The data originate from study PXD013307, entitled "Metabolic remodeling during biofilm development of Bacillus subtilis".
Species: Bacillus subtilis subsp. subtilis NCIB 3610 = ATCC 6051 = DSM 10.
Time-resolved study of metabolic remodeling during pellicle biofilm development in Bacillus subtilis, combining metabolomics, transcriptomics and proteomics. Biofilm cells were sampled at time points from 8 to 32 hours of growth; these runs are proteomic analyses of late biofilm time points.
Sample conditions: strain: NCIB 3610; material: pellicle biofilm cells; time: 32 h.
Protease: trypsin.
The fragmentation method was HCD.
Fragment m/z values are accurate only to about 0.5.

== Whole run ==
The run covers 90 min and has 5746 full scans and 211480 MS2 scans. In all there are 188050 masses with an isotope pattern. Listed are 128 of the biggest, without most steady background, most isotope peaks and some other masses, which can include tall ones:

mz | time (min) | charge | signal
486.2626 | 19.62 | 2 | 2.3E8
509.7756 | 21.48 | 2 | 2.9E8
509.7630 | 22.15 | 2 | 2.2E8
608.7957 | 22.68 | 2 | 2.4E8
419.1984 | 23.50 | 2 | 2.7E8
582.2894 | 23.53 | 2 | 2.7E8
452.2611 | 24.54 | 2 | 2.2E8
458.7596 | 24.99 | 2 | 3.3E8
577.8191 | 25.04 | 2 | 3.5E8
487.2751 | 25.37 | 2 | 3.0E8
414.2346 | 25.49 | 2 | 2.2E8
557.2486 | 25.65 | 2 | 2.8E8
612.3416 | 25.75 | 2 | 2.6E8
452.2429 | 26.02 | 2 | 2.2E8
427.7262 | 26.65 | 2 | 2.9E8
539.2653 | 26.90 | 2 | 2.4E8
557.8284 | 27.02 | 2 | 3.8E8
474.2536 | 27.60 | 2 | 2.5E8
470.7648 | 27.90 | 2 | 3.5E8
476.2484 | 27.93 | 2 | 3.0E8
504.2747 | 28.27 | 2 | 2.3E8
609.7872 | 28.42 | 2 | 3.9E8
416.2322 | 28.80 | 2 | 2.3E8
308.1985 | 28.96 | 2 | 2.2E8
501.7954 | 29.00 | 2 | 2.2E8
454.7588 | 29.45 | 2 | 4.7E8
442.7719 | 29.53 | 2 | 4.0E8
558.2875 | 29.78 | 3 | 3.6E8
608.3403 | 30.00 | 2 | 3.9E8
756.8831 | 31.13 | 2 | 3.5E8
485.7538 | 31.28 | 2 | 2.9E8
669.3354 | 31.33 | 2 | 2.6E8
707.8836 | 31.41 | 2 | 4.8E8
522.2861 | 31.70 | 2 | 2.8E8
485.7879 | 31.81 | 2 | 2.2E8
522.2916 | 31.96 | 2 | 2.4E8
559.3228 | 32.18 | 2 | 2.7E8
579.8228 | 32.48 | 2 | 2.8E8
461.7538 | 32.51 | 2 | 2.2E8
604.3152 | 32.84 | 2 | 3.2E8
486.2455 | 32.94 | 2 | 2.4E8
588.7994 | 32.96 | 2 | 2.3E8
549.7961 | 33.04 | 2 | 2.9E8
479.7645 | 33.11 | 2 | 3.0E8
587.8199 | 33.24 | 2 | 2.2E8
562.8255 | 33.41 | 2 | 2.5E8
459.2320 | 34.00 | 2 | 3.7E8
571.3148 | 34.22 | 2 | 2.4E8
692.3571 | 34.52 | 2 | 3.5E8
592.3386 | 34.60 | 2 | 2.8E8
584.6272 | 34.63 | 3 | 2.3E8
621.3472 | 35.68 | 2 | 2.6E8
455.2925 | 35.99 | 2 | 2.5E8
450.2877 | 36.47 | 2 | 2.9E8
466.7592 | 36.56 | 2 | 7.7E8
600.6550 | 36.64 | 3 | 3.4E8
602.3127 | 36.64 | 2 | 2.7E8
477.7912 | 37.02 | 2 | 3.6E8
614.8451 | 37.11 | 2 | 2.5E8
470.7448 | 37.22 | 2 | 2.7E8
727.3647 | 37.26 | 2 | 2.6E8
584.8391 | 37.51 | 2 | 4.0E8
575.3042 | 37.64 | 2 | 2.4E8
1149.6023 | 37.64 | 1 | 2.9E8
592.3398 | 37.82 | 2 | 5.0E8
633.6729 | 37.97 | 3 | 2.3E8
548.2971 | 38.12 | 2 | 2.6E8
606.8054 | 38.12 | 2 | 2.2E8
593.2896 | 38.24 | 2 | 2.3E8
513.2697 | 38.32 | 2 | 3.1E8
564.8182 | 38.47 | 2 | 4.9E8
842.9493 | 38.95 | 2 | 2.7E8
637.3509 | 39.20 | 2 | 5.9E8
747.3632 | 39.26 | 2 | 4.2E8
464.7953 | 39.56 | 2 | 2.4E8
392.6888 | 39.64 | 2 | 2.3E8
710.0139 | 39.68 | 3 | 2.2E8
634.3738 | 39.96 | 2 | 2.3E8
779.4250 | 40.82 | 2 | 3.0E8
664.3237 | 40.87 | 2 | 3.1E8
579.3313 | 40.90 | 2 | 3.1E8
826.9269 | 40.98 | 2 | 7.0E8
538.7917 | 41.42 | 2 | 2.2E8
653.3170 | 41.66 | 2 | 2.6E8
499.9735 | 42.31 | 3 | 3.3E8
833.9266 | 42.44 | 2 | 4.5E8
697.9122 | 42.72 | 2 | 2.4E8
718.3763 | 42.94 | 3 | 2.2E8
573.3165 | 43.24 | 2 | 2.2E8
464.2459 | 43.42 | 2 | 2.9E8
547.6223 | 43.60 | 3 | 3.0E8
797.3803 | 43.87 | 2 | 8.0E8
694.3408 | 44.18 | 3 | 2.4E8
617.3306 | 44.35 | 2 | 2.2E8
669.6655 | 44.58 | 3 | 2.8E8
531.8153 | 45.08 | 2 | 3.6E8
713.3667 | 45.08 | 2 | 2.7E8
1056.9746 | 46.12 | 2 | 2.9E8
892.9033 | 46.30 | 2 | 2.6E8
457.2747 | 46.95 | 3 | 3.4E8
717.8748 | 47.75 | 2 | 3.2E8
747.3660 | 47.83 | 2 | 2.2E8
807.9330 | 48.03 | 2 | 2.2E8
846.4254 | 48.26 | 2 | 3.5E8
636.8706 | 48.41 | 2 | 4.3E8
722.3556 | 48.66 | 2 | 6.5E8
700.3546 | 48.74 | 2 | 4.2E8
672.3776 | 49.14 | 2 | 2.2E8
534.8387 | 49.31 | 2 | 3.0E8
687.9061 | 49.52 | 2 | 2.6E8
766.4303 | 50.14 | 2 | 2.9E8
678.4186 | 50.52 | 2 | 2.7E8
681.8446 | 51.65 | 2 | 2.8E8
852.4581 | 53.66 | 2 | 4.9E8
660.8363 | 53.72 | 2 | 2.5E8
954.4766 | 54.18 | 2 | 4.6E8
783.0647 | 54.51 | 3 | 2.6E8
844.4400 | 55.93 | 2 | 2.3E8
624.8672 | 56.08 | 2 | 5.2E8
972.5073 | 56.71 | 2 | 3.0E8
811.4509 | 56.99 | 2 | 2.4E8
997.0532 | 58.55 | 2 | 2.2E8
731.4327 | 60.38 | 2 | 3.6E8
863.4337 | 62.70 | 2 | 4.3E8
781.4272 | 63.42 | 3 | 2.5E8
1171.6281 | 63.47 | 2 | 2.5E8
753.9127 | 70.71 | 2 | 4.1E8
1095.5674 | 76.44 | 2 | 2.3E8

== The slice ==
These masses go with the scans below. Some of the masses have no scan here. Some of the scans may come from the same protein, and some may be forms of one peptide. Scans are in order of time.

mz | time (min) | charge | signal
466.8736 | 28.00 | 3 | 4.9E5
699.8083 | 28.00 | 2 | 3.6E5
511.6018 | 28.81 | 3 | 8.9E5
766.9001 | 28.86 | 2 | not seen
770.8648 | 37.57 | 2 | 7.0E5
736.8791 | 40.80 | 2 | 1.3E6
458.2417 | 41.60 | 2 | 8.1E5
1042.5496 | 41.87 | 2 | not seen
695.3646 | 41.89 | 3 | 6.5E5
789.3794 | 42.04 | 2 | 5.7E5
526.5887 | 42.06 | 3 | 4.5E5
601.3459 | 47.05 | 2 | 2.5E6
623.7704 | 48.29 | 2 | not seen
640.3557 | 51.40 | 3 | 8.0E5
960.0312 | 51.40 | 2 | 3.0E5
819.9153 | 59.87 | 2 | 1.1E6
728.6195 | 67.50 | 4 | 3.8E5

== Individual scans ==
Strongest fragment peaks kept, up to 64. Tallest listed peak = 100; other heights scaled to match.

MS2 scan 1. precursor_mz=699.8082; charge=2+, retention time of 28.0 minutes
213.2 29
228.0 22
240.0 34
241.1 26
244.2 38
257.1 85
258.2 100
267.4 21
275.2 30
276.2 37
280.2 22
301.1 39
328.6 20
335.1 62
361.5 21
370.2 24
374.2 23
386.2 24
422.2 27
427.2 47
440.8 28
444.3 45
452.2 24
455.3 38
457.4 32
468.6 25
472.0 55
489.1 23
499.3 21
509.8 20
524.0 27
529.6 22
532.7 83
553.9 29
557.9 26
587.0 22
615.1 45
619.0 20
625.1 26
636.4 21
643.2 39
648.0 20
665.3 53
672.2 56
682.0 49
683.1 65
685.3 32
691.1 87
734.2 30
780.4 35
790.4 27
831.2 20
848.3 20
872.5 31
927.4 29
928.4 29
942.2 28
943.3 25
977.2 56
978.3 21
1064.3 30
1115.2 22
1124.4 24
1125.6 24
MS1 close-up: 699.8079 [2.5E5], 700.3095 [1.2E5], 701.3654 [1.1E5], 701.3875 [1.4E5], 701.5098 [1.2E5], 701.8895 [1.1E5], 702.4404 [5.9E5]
Explained peaks: 275.2 = y2; 422.2 = y3; 665.3 = y5; 780.4 = y6; 927.4 = y7; 1064.3 = y8; 532.7 = y8^2+; 643.2 = y10^2+; 335.1 = b3; 472.0 = b4; 734.2 = b6; 848.3 = b7; 977.2 = b8; 1124.4 = b9; 257.1 = y2-18; 831.2 = b7-17; 691.1 = parent-18^2+; 978.3 = b8 M+1
Proposed sequence: NGYHFDNEFQK
Est. probability: 0.99
From: Uncharacterized phosphotransferase YvkC (yvkC, O34796)

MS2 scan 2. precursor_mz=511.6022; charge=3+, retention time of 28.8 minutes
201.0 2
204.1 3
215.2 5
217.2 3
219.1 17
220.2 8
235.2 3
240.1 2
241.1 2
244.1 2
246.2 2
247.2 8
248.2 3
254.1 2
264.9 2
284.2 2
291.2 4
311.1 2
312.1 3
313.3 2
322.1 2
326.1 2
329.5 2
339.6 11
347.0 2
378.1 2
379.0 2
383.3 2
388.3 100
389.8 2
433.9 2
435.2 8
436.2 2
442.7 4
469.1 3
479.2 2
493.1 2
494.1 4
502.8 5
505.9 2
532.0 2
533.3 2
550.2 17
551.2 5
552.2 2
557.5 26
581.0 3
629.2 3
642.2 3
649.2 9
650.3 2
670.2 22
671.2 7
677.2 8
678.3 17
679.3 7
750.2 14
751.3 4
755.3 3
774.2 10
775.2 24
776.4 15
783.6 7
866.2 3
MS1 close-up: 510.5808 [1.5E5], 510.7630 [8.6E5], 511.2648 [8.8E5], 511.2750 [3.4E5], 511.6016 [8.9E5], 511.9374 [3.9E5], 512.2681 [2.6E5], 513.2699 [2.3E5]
Explained peaks: 204.1 = y2; 291.2 = y3; 378.1 = y4; 435.2 = y5; 550.2 = y6; 649.2 = y7; 750.2 = y8; 557.5 = b5; 670.2 = b6; 436.2 = y5 M+1; 551.2 = y6 M+1; 650.3 = y7 M+1; 671.2 = b6 M+1; 751.3 = y8 M+1
Proposed sequence: LRDGDIITVDGSSGK
Est. probability: 0.99
From: Uncharacterized phosphotransferase YvkC (yvkC, O34796)

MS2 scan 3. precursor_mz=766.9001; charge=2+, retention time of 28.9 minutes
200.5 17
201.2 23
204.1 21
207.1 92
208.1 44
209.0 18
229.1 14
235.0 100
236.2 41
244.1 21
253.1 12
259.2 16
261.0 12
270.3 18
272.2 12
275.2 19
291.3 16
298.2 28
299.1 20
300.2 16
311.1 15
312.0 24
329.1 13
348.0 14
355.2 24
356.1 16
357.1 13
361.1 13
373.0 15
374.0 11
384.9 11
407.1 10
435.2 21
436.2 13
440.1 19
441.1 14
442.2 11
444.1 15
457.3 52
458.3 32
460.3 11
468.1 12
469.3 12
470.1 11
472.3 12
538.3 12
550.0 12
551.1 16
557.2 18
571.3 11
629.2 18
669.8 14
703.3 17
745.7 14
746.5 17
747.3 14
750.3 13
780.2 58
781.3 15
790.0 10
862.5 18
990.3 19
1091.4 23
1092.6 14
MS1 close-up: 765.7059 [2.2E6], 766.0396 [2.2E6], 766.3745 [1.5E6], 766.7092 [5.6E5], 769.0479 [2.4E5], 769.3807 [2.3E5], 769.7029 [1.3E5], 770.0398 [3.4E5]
Same neutral mass as scan 2, at another charge and at about the same time. The peaks in common include scan 2's b5, y2, y5 and y8.
Explained peaks: 204.1 = y2; 435.2 = y5; 750.3 = y8; 442.2 = b4; 557.2 = b5; 361.1 = y4-17; 253.1 = b2-17
Proposed sequence: LRDGDIITVDGSSGK
Est. probability: 0.90
From: Uncharacterized phosphotransferase YvkC (yvkC, O34796)

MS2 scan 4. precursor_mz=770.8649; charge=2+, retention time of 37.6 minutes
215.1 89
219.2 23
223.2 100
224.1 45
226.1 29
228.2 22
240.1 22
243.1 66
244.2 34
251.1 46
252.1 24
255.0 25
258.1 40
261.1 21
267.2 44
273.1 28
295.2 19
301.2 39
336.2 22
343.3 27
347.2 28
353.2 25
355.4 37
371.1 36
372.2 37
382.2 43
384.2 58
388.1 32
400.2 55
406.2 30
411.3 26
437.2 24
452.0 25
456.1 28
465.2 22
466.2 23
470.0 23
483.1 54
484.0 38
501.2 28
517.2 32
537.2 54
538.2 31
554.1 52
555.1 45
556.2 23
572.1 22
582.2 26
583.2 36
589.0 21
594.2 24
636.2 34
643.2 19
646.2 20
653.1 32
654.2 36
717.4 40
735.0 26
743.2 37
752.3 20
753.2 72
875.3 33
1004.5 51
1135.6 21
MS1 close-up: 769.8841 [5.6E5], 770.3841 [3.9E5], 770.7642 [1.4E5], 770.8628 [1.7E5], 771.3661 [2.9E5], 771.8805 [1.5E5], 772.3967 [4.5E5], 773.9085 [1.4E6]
Explained peaks: 347.2 = y3; 517.2 = y5; 646.2 = y6; 717.4 = y7; 875.3 = y9; 1004.5 = y10; 1135.6 = y11; 243.1 = b2; 406.2 = b3; 537.2 = b4; 753.2 = b6; 226.1 = b2-17; 388.1 = b3-18; 215.1 = a2
Proposed sequence: EIYMESAAEGIAEK
Est. probability: 0.99
From: Uncharacterized phosphotransferase YvkC (yvkC, O34796)

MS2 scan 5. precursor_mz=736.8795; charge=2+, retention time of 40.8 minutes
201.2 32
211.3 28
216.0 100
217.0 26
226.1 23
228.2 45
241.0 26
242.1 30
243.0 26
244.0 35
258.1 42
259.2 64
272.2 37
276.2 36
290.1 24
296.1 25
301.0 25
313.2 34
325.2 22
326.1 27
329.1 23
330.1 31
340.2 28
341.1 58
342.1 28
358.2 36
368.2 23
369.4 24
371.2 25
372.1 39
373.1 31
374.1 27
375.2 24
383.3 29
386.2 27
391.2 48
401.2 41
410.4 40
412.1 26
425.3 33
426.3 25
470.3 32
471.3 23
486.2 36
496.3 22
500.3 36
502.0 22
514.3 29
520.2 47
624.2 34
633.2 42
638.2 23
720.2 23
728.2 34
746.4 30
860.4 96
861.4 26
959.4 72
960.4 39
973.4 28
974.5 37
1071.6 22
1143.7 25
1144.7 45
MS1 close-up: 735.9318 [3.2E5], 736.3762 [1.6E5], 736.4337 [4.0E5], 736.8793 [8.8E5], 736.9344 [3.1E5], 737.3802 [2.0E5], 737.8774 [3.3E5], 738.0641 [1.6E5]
Explained peaks: 276.2 = y2; 391.2 = y3; 520.2 = y4; 633.2 = y5; 860.4 = y8; 959.4 = y9; 272.2 = b3; 401.2 = b4; 514.3 = b5; 383.3 = b4-18; 496.3 = b5-18; 244.0 = a3; 728.2 = parent-18^2+; 861.4 = y8 M+1; 960.4 = y9 M+1
Proposed sequence: AAEEIVGAVIEDEK
Est. probability: 0.99
From: Uncharacterized phosphotransferase YvkC (yvkC, O34796)

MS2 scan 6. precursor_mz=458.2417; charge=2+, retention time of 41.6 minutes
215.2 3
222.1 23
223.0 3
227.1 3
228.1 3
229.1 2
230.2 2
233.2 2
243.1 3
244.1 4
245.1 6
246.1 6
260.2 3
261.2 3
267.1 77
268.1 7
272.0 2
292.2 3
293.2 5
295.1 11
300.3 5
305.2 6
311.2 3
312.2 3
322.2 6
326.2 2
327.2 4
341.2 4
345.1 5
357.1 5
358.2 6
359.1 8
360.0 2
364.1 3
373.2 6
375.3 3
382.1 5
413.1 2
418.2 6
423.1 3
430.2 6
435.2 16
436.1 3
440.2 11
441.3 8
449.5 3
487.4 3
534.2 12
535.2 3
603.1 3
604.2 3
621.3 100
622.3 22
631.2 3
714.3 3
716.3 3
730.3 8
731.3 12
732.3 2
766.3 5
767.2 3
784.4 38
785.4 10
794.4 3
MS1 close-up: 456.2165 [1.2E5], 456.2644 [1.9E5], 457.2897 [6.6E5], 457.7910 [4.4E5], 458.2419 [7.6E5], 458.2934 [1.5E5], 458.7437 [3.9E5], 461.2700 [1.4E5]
Explained peaks: 322.2 = y2; 435.2 = y3; 534.2 = y4; 621.3 = y5; 784.4 = y6; 295.1 = b2; 382.1 = b3; 305.2 = y2-17; 418.2 = y3-17; 364.1 = b3-18; 267.1 = a2; 436.1 = y3 M+1; 535.2 = y4 M+1; 622.3 = y5 M+1; 785.4 = y6 M+1
Proposed sequence: MYSVLFR
Est. probability: 0.98
From: Uncharacterized phosphotransferase YvkC (yvkC, O34796)

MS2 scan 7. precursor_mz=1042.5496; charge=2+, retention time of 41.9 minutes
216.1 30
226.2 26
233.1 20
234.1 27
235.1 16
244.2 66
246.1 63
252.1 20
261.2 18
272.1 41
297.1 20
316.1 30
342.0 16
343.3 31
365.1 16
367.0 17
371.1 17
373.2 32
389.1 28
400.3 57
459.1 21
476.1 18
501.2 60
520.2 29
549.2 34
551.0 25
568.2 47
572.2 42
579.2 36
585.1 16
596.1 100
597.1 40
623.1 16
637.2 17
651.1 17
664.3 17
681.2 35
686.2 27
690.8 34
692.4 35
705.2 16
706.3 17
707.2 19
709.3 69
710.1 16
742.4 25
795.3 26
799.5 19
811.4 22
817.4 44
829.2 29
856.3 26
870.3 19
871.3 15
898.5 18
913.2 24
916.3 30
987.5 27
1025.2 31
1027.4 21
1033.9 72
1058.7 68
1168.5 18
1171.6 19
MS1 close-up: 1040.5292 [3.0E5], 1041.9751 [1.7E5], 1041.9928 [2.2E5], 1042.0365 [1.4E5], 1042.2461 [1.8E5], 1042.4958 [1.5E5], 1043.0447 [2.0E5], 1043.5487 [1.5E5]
Explained peaks: 246.1 = y2; 343.3 = y3; 400.3 = y4; 501.2 = y5; 572.2 = y6; 742.4 = y8; 829.2 = y9; 916.3 = y10; 987.5 = y11; 1058.7 = y12; 1171.6 = y13; 870.3 = y18^2+; 216.1 = b2; 459.1 = b4; 596.1 = b5; 709.3 = b6; 856.3 = b7; 913.2 = b8; 549.2 = b10^2+; 1168.5 = b11; 811.4 = y9-18; 898.5 = y10-18; 579.2 = b5-17; 568.2 = a5; 597.1 = b5 M+1; 710.1 = b6 M+1
Proposed sequence: NTENHIFGIAASSGIATGPVK
Est. probability: 0.90
From: Uncharacterized phosphotransferase YvkC (yvkC, O34796)

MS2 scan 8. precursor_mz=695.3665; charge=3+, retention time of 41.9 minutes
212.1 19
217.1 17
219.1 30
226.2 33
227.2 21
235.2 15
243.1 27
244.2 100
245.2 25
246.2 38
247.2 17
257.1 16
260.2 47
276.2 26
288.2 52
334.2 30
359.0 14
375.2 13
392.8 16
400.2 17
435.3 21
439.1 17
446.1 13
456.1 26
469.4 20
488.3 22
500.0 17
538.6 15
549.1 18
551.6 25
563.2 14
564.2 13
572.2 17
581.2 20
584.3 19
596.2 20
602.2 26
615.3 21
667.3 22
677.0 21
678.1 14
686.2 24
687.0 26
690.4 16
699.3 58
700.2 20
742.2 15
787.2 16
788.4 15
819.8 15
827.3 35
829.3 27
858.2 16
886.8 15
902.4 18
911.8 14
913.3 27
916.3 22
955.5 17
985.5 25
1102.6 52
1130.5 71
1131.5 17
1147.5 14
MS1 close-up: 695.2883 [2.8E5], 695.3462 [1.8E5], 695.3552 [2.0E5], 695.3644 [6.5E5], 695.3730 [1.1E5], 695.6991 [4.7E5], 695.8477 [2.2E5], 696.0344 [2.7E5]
Same neutral mass as scan 7, at another charge and at about the same time. Recurring here: that scan's b8, b10^2+, y2, y4, y6, y8, y9 and y10.
Explained peaks: 246.2 = y2; 400.2 = y4; 572.2 = y6; 742.2 = y8; 829.3 = y9; 916.3 = y10; 985.5 = y20^2+; 596.2 = b5; 913.3 = b8; 549.1 = b10^2+; 667.3 = y7-18
Proposed sequence: NTENHIFGIAASSGIATGPVK
Est. probability: 0.99
From: Uncharacterized phosphotransferase YvkC (yvkC, O34796)

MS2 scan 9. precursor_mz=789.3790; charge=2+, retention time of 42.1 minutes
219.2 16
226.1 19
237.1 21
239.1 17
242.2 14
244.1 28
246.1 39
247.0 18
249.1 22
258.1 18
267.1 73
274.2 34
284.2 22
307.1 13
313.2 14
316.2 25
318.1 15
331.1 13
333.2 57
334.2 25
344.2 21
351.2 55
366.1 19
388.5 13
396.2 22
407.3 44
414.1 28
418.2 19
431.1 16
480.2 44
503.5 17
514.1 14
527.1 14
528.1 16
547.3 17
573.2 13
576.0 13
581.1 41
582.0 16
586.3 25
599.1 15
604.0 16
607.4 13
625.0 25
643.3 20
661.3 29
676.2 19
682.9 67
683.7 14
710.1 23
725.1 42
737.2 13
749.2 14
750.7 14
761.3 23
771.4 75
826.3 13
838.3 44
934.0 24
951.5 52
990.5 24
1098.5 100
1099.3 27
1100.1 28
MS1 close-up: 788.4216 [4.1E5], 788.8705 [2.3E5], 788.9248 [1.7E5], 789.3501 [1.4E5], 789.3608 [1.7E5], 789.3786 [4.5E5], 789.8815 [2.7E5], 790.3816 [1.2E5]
Explained peaks: 418.2 = y3; 581.1 = y4; 838.3 = y6; 951.5 = y7; 1098.5 = y8; 682.9 = y10^2+; 351.2 = b3; 480.2 = b4; 333.2 = b3-18; 582.0 = y4 M+1
Proposed sequence: NVHEFLQEYGWR
Est. probability: 0.99
From: Uncharacterized phosphotransferase YvkC (yvkC, O34796)

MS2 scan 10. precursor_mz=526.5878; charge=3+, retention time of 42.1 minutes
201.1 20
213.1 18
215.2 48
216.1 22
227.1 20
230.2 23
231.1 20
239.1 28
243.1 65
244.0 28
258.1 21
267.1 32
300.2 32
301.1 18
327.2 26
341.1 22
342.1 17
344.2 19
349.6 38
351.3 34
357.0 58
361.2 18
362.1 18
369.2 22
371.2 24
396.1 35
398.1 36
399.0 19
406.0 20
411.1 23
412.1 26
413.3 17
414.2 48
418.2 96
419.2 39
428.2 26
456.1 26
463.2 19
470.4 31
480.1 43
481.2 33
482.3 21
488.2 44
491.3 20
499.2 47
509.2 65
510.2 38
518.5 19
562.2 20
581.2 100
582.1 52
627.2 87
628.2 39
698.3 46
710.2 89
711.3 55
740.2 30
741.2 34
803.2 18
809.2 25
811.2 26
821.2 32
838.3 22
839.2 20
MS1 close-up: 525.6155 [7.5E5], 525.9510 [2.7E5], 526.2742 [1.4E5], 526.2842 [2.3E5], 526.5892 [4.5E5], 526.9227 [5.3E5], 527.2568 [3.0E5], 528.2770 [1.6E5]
Same neutral mass as scan 9, in a different charge state and at about the same time. The peaks in common include that scan's b4, y3, y4 and y6.
Explained peaks: 361.2 = y2; 418.2 = y3; 581.2 = y4; 710.2 = y5; 838.3 = y6; 480.1 = b4; 627.2 = b5; 740.2 = b6; 499.2 = b8^2+; 628.2 = b5 M+1
Proposed sequence: NVHEFLQEYGWR
Est. probability: 0.99
From: Uncharacterized phosphotransferase YvkC (yvkC, O34796)

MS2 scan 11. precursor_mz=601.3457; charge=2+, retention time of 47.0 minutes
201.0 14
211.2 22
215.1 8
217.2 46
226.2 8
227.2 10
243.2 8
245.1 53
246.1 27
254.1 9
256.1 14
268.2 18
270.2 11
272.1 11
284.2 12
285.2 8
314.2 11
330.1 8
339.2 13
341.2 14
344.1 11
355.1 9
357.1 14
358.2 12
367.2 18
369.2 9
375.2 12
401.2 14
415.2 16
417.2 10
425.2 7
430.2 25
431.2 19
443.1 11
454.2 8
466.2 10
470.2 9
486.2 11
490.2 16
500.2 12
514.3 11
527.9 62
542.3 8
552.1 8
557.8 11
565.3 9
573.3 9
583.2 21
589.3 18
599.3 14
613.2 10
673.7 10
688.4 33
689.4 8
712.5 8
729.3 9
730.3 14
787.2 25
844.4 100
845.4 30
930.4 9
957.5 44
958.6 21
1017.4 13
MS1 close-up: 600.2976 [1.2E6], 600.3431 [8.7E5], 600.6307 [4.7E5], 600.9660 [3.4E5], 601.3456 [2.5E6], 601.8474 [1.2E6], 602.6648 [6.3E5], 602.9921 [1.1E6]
Explained peaks: 246.1 = y2; 375.2 = y3; 490.2 = y4; 589.3 = y5; 688.4 = y6; 844.4 = y8; 957.5 = y9; 527.9 = y10^2+; 245.1 = b2; 358.2 = b3; 415.2 = b4; 514.3 = b5; 613.2 = b6; 712.5 = b7; 357.1 = y3-18; 217.2 = a2; 330.1 = a3; 689.4 = y6 M+1; 845.4 = y8 M+1; 958.6 = y9 M+1
Proposed sequence: FPIGVVVDEVK
Est. probability: 0.99
From: Uncharacterized phosphotransferase YvkC (yvkC, O34796)

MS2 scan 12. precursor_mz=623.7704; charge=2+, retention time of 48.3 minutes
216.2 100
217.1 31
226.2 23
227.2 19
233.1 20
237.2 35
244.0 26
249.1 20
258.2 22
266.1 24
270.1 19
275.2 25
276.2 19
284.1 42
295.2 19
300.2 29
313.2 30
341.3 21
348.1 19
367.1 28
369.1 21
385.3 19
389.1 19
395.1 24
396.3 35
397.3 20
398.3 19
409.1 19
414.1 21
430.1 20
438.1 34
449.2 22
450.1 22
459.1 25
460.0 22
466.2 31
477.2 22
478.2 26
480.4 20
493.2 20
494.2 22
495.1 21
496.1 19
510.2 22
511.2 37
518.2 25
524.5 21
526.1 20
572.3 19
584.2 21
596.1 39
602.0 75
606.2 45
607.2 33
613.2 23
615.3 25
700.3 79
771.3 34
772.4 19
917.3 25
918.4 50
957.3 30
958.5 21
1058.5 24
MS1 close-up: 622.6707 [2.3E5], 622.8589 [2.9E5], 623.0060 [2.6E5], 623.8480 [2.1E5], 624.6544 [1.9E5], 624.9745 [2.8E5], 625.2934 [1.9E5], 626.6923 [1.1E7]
Explained peaks: 466.2 = y4; 613.2 = y5; 700.3 = y6; 771.3 = y7; 957.3 = y8; 449.2 = y4-17; 772.4 = y7 M+1; 958.5 = y8 M+1
Proposed sequence: EC[+57.0215]WASFFSGR
Est. probability: 0.70
From: Uncharacterized phosphotransferase YvkC (yvkC, O34796), if the peptide is right

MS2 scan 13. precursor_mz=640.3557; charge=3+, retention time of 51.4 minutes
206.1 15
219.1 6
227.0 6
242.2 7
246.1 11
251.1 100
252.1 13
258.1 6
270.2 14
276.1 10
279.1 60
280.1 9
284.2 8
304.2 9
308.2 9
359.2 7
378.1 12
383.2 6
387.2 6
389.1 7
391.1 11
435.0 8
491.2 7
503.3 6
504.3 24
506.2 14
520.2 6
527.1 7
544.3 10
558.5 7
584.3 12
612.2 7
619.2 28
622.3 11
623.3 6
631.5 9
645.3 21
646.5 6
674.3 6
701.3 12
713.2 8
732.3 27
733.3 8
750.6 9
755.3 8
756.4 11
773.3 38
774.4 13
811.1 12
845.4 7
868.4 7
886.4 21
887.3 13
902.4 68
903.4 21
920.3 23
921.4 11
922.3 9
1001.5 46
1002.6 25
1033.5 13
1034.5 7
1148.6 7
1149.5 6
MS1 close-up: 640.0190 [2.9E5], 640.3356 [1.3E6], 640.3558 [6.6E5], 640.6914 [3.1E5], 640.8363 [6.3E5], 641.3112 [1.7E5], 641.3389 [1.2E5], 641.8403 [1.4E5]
Explained peaks: 246.1 = y2; 359.2 = y3; 544.3 = y5; 645.3 = y6; 886.4 = y8; 308.2 = b3; 504.3 = b5; 920.3 = b9; 1033.5 = b10; 527.1 = y5-17; 868.4 = y8-18; 491.2 = y9-18^2+; 902.4 = b9-18; 773.3 = y7 or b8; 887.3 = y8 M+1; 903.4 = b9-18 M+1; 921.4 = b9 M+1; 1034.5 = b10 M+1
Proposed sequence: HGLPVPDGFIIQTNALAR
Est. probability: 0.99
From: Uncharacterized phosphotransferase YvkC (yvkC, O34796)

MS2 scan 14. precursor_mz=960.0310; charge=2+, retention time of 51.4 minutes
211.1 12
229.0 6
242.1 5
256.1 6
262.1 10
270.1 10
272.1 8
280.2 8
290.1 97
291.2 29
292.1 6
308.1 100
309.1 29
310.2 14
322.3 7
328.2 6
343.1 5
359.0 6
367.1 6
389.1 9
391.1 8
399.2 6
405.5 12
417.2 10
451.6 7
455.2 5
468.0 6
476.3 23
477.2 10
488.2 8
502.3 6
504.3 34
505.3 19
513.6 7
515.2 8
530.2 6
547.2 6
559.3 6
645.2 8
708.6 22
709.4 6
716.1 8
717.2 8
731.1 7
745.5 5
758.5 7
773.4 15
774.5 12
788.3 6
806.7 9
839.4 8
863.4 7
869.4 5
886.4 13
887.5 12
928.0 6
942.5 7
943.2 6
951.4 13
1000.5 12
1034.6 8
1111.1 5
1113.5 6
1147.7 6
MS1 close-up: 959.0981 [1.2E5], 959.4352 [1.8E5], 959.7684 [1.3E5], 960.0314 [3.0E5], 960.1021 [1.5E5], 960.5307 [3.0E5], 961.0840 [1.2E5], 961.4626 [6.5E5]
Same neutral mass as scan 13, in a different charge state and at about the same time. Recurring here: scan 13's b3, b5, y6 and y8.
Explained peaks: 645.2 = y6; 886.4 = y8; 708.6 = y13^2+; 806.7 = y15^2+; 308.1 = b3; 504.3 = b5; 229.0 = y2-17; 869.4 = y8-17; 290.1 = b3-18; 280.2 = a3; 476.3 = a5; 773.4 = y7 or b8
Proposed sequence: HGLPVPDGFIIQTNALAR
Est. probability: 0.99
From: Uncharacterized phosphotransferase YvkC (yvkC, O34796)

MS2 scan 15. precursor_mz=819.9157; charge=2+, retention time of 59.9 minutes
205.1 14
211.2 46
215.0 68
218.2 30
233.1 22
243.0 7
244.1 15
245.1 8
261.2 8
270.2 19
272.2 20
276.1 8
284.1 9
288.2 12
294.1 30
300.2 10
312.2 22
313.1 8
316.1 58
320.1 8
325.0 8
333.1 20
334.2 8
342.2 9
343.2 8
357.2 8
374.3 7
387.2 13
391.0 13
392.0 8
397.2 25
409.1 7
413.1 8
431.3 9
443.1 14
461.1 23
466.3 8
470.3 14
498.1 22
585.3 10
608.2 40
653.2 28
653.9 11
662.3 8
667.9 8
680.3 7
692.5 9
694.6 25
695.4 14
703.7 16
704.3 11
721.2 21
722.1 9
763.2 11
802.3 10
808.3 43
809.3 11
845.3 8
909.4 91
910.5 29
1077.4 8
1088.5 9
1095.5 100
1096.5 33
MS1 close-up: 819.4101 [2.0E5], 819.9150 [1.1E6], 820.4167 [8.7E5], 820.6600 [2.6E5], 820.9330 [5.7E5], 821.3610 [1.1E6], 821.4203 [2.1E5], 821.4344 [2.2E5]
Explained peaks: 218.2 = y2; 333.1 = y3; 461.1 = y4; 608.2 = y5; 808.3 = y7; 909.4 = y8; 1095.5 = y9; 233.1 = b2; 431.3 = b4; 443.1 = y4-18; 215.0 = b2-18; 316.1 = b3-18; 413.1 = b4-18; 205.1 = a2; 704.3 = y6-17 or y12^2+; 809.3 = y7 M+1; 910.5 = y8 M+1; 1096.5 = y9 M+1
Proposed sequence: MTTPLWTSLFQDAK
Est. probability: 0.99
From: Uncharacterized phosphotransferase YvkC (yvkC, O34796)

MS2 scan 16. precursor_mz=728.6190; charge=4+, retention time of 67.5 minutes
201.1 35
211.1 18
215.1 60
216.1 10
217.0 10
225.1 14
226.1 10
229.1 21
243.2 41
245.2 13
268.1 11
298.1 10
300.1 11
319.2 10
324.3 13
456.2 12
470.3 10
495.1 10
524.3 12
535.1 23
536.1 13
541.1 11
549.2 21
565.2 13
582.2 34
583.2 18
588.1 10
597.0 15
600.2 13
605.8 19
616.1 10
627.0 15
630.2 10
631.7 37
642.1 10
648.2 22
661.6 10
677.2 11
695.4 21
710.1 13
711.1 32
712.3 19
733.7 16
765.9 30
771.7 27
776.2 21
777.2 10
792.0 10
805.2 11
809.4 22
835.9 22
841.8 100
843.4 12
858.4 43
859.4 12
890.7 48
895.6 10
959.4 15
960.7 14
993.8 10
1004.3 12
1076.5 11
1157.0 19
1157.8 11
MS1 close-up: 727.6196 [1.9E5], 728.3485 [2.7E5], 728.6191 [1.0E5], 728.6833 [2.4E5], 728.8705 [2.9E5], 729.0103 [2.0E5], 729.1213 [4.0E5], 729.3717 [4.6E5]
Explained peaks: 582.2 = y4; 695.4 = y5; 858.4 = y6; 959.4 = y7; 616.1 = y14^3+; 841.8 = y20^3+; 890.7 = y21^3+; 600.2 = b5; 565.2 = y4-17; 225.1 = b2-18; 215.1 = a2; 243.2 = b2 or y3^2+; 859.4 = y6 M+1
Proposed sequence: ELFPILSEHMYDIINHTYLPFYR
Est. probability: 0.99
From: Uncharacterized phosphotransferase YvkC (yvkC, O34796)

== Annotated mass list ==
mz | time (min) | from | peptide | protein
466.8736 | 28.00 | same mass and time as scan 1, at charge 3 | NGYHFDNEFQK | yvkC
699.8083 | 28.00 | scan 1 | NGYHFDNEFQK | yvkC
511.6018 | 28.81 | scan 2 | LRDGDIITVDGSSGK | yvkC
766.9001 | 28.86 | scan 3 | LRDGDIITVDGSSGK | yvkC
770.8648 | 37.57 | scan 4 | EIYMESAAEGIAEK | yvkC
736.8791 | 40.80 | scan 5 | AAEEIVGAVIEDEK | yvkC
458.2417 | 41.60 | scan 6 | MYSVLFR | yvkC
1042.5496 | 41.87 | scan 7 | NTENHIFGIAASSGIATGPVK | yvkC
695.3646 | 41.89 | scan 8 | NTENHIFGIAASSGIATGPVK | yvkC
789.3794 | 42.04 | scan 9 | NVHEFLQEYGWR | yvkC
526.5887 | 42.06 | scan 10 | NVHEFLQEYGWR | yvkC
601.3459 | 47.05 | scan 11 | FPIGVVVDEVK | yvkC
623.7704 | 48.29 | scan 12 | EC[+57.0215]WASFFSGR (uncertain) | yvkC, if the peptide is right
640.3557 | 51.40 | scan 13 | HGLPVPDGFIIQTNALAR | yvkC
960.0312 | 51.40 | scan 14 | HGLPVPDGFIIQTNALAR | yvkC
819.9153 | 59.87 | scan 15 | MTTPLWTSLFQDAK | yvkC
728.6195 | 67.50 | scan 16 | ELFPILSEHMYDIINHTYLPFYR | yvkC

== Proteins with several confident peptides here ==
- Scans 1, 2, 3, 4, 5, 6, 7, 8, 9, 10, 11, 13, 14, 15 and 16: 11 peptides of Uncharacterized phosphotransferase YvkC (yvkC, O34796). These scans cover residues 1-7, 29-46, 223-236, 351-361, 385-407, 529-540, 569-579, 707-741, 762-775 and 810-824 of its 831 residues. Scan 12 may belong here too.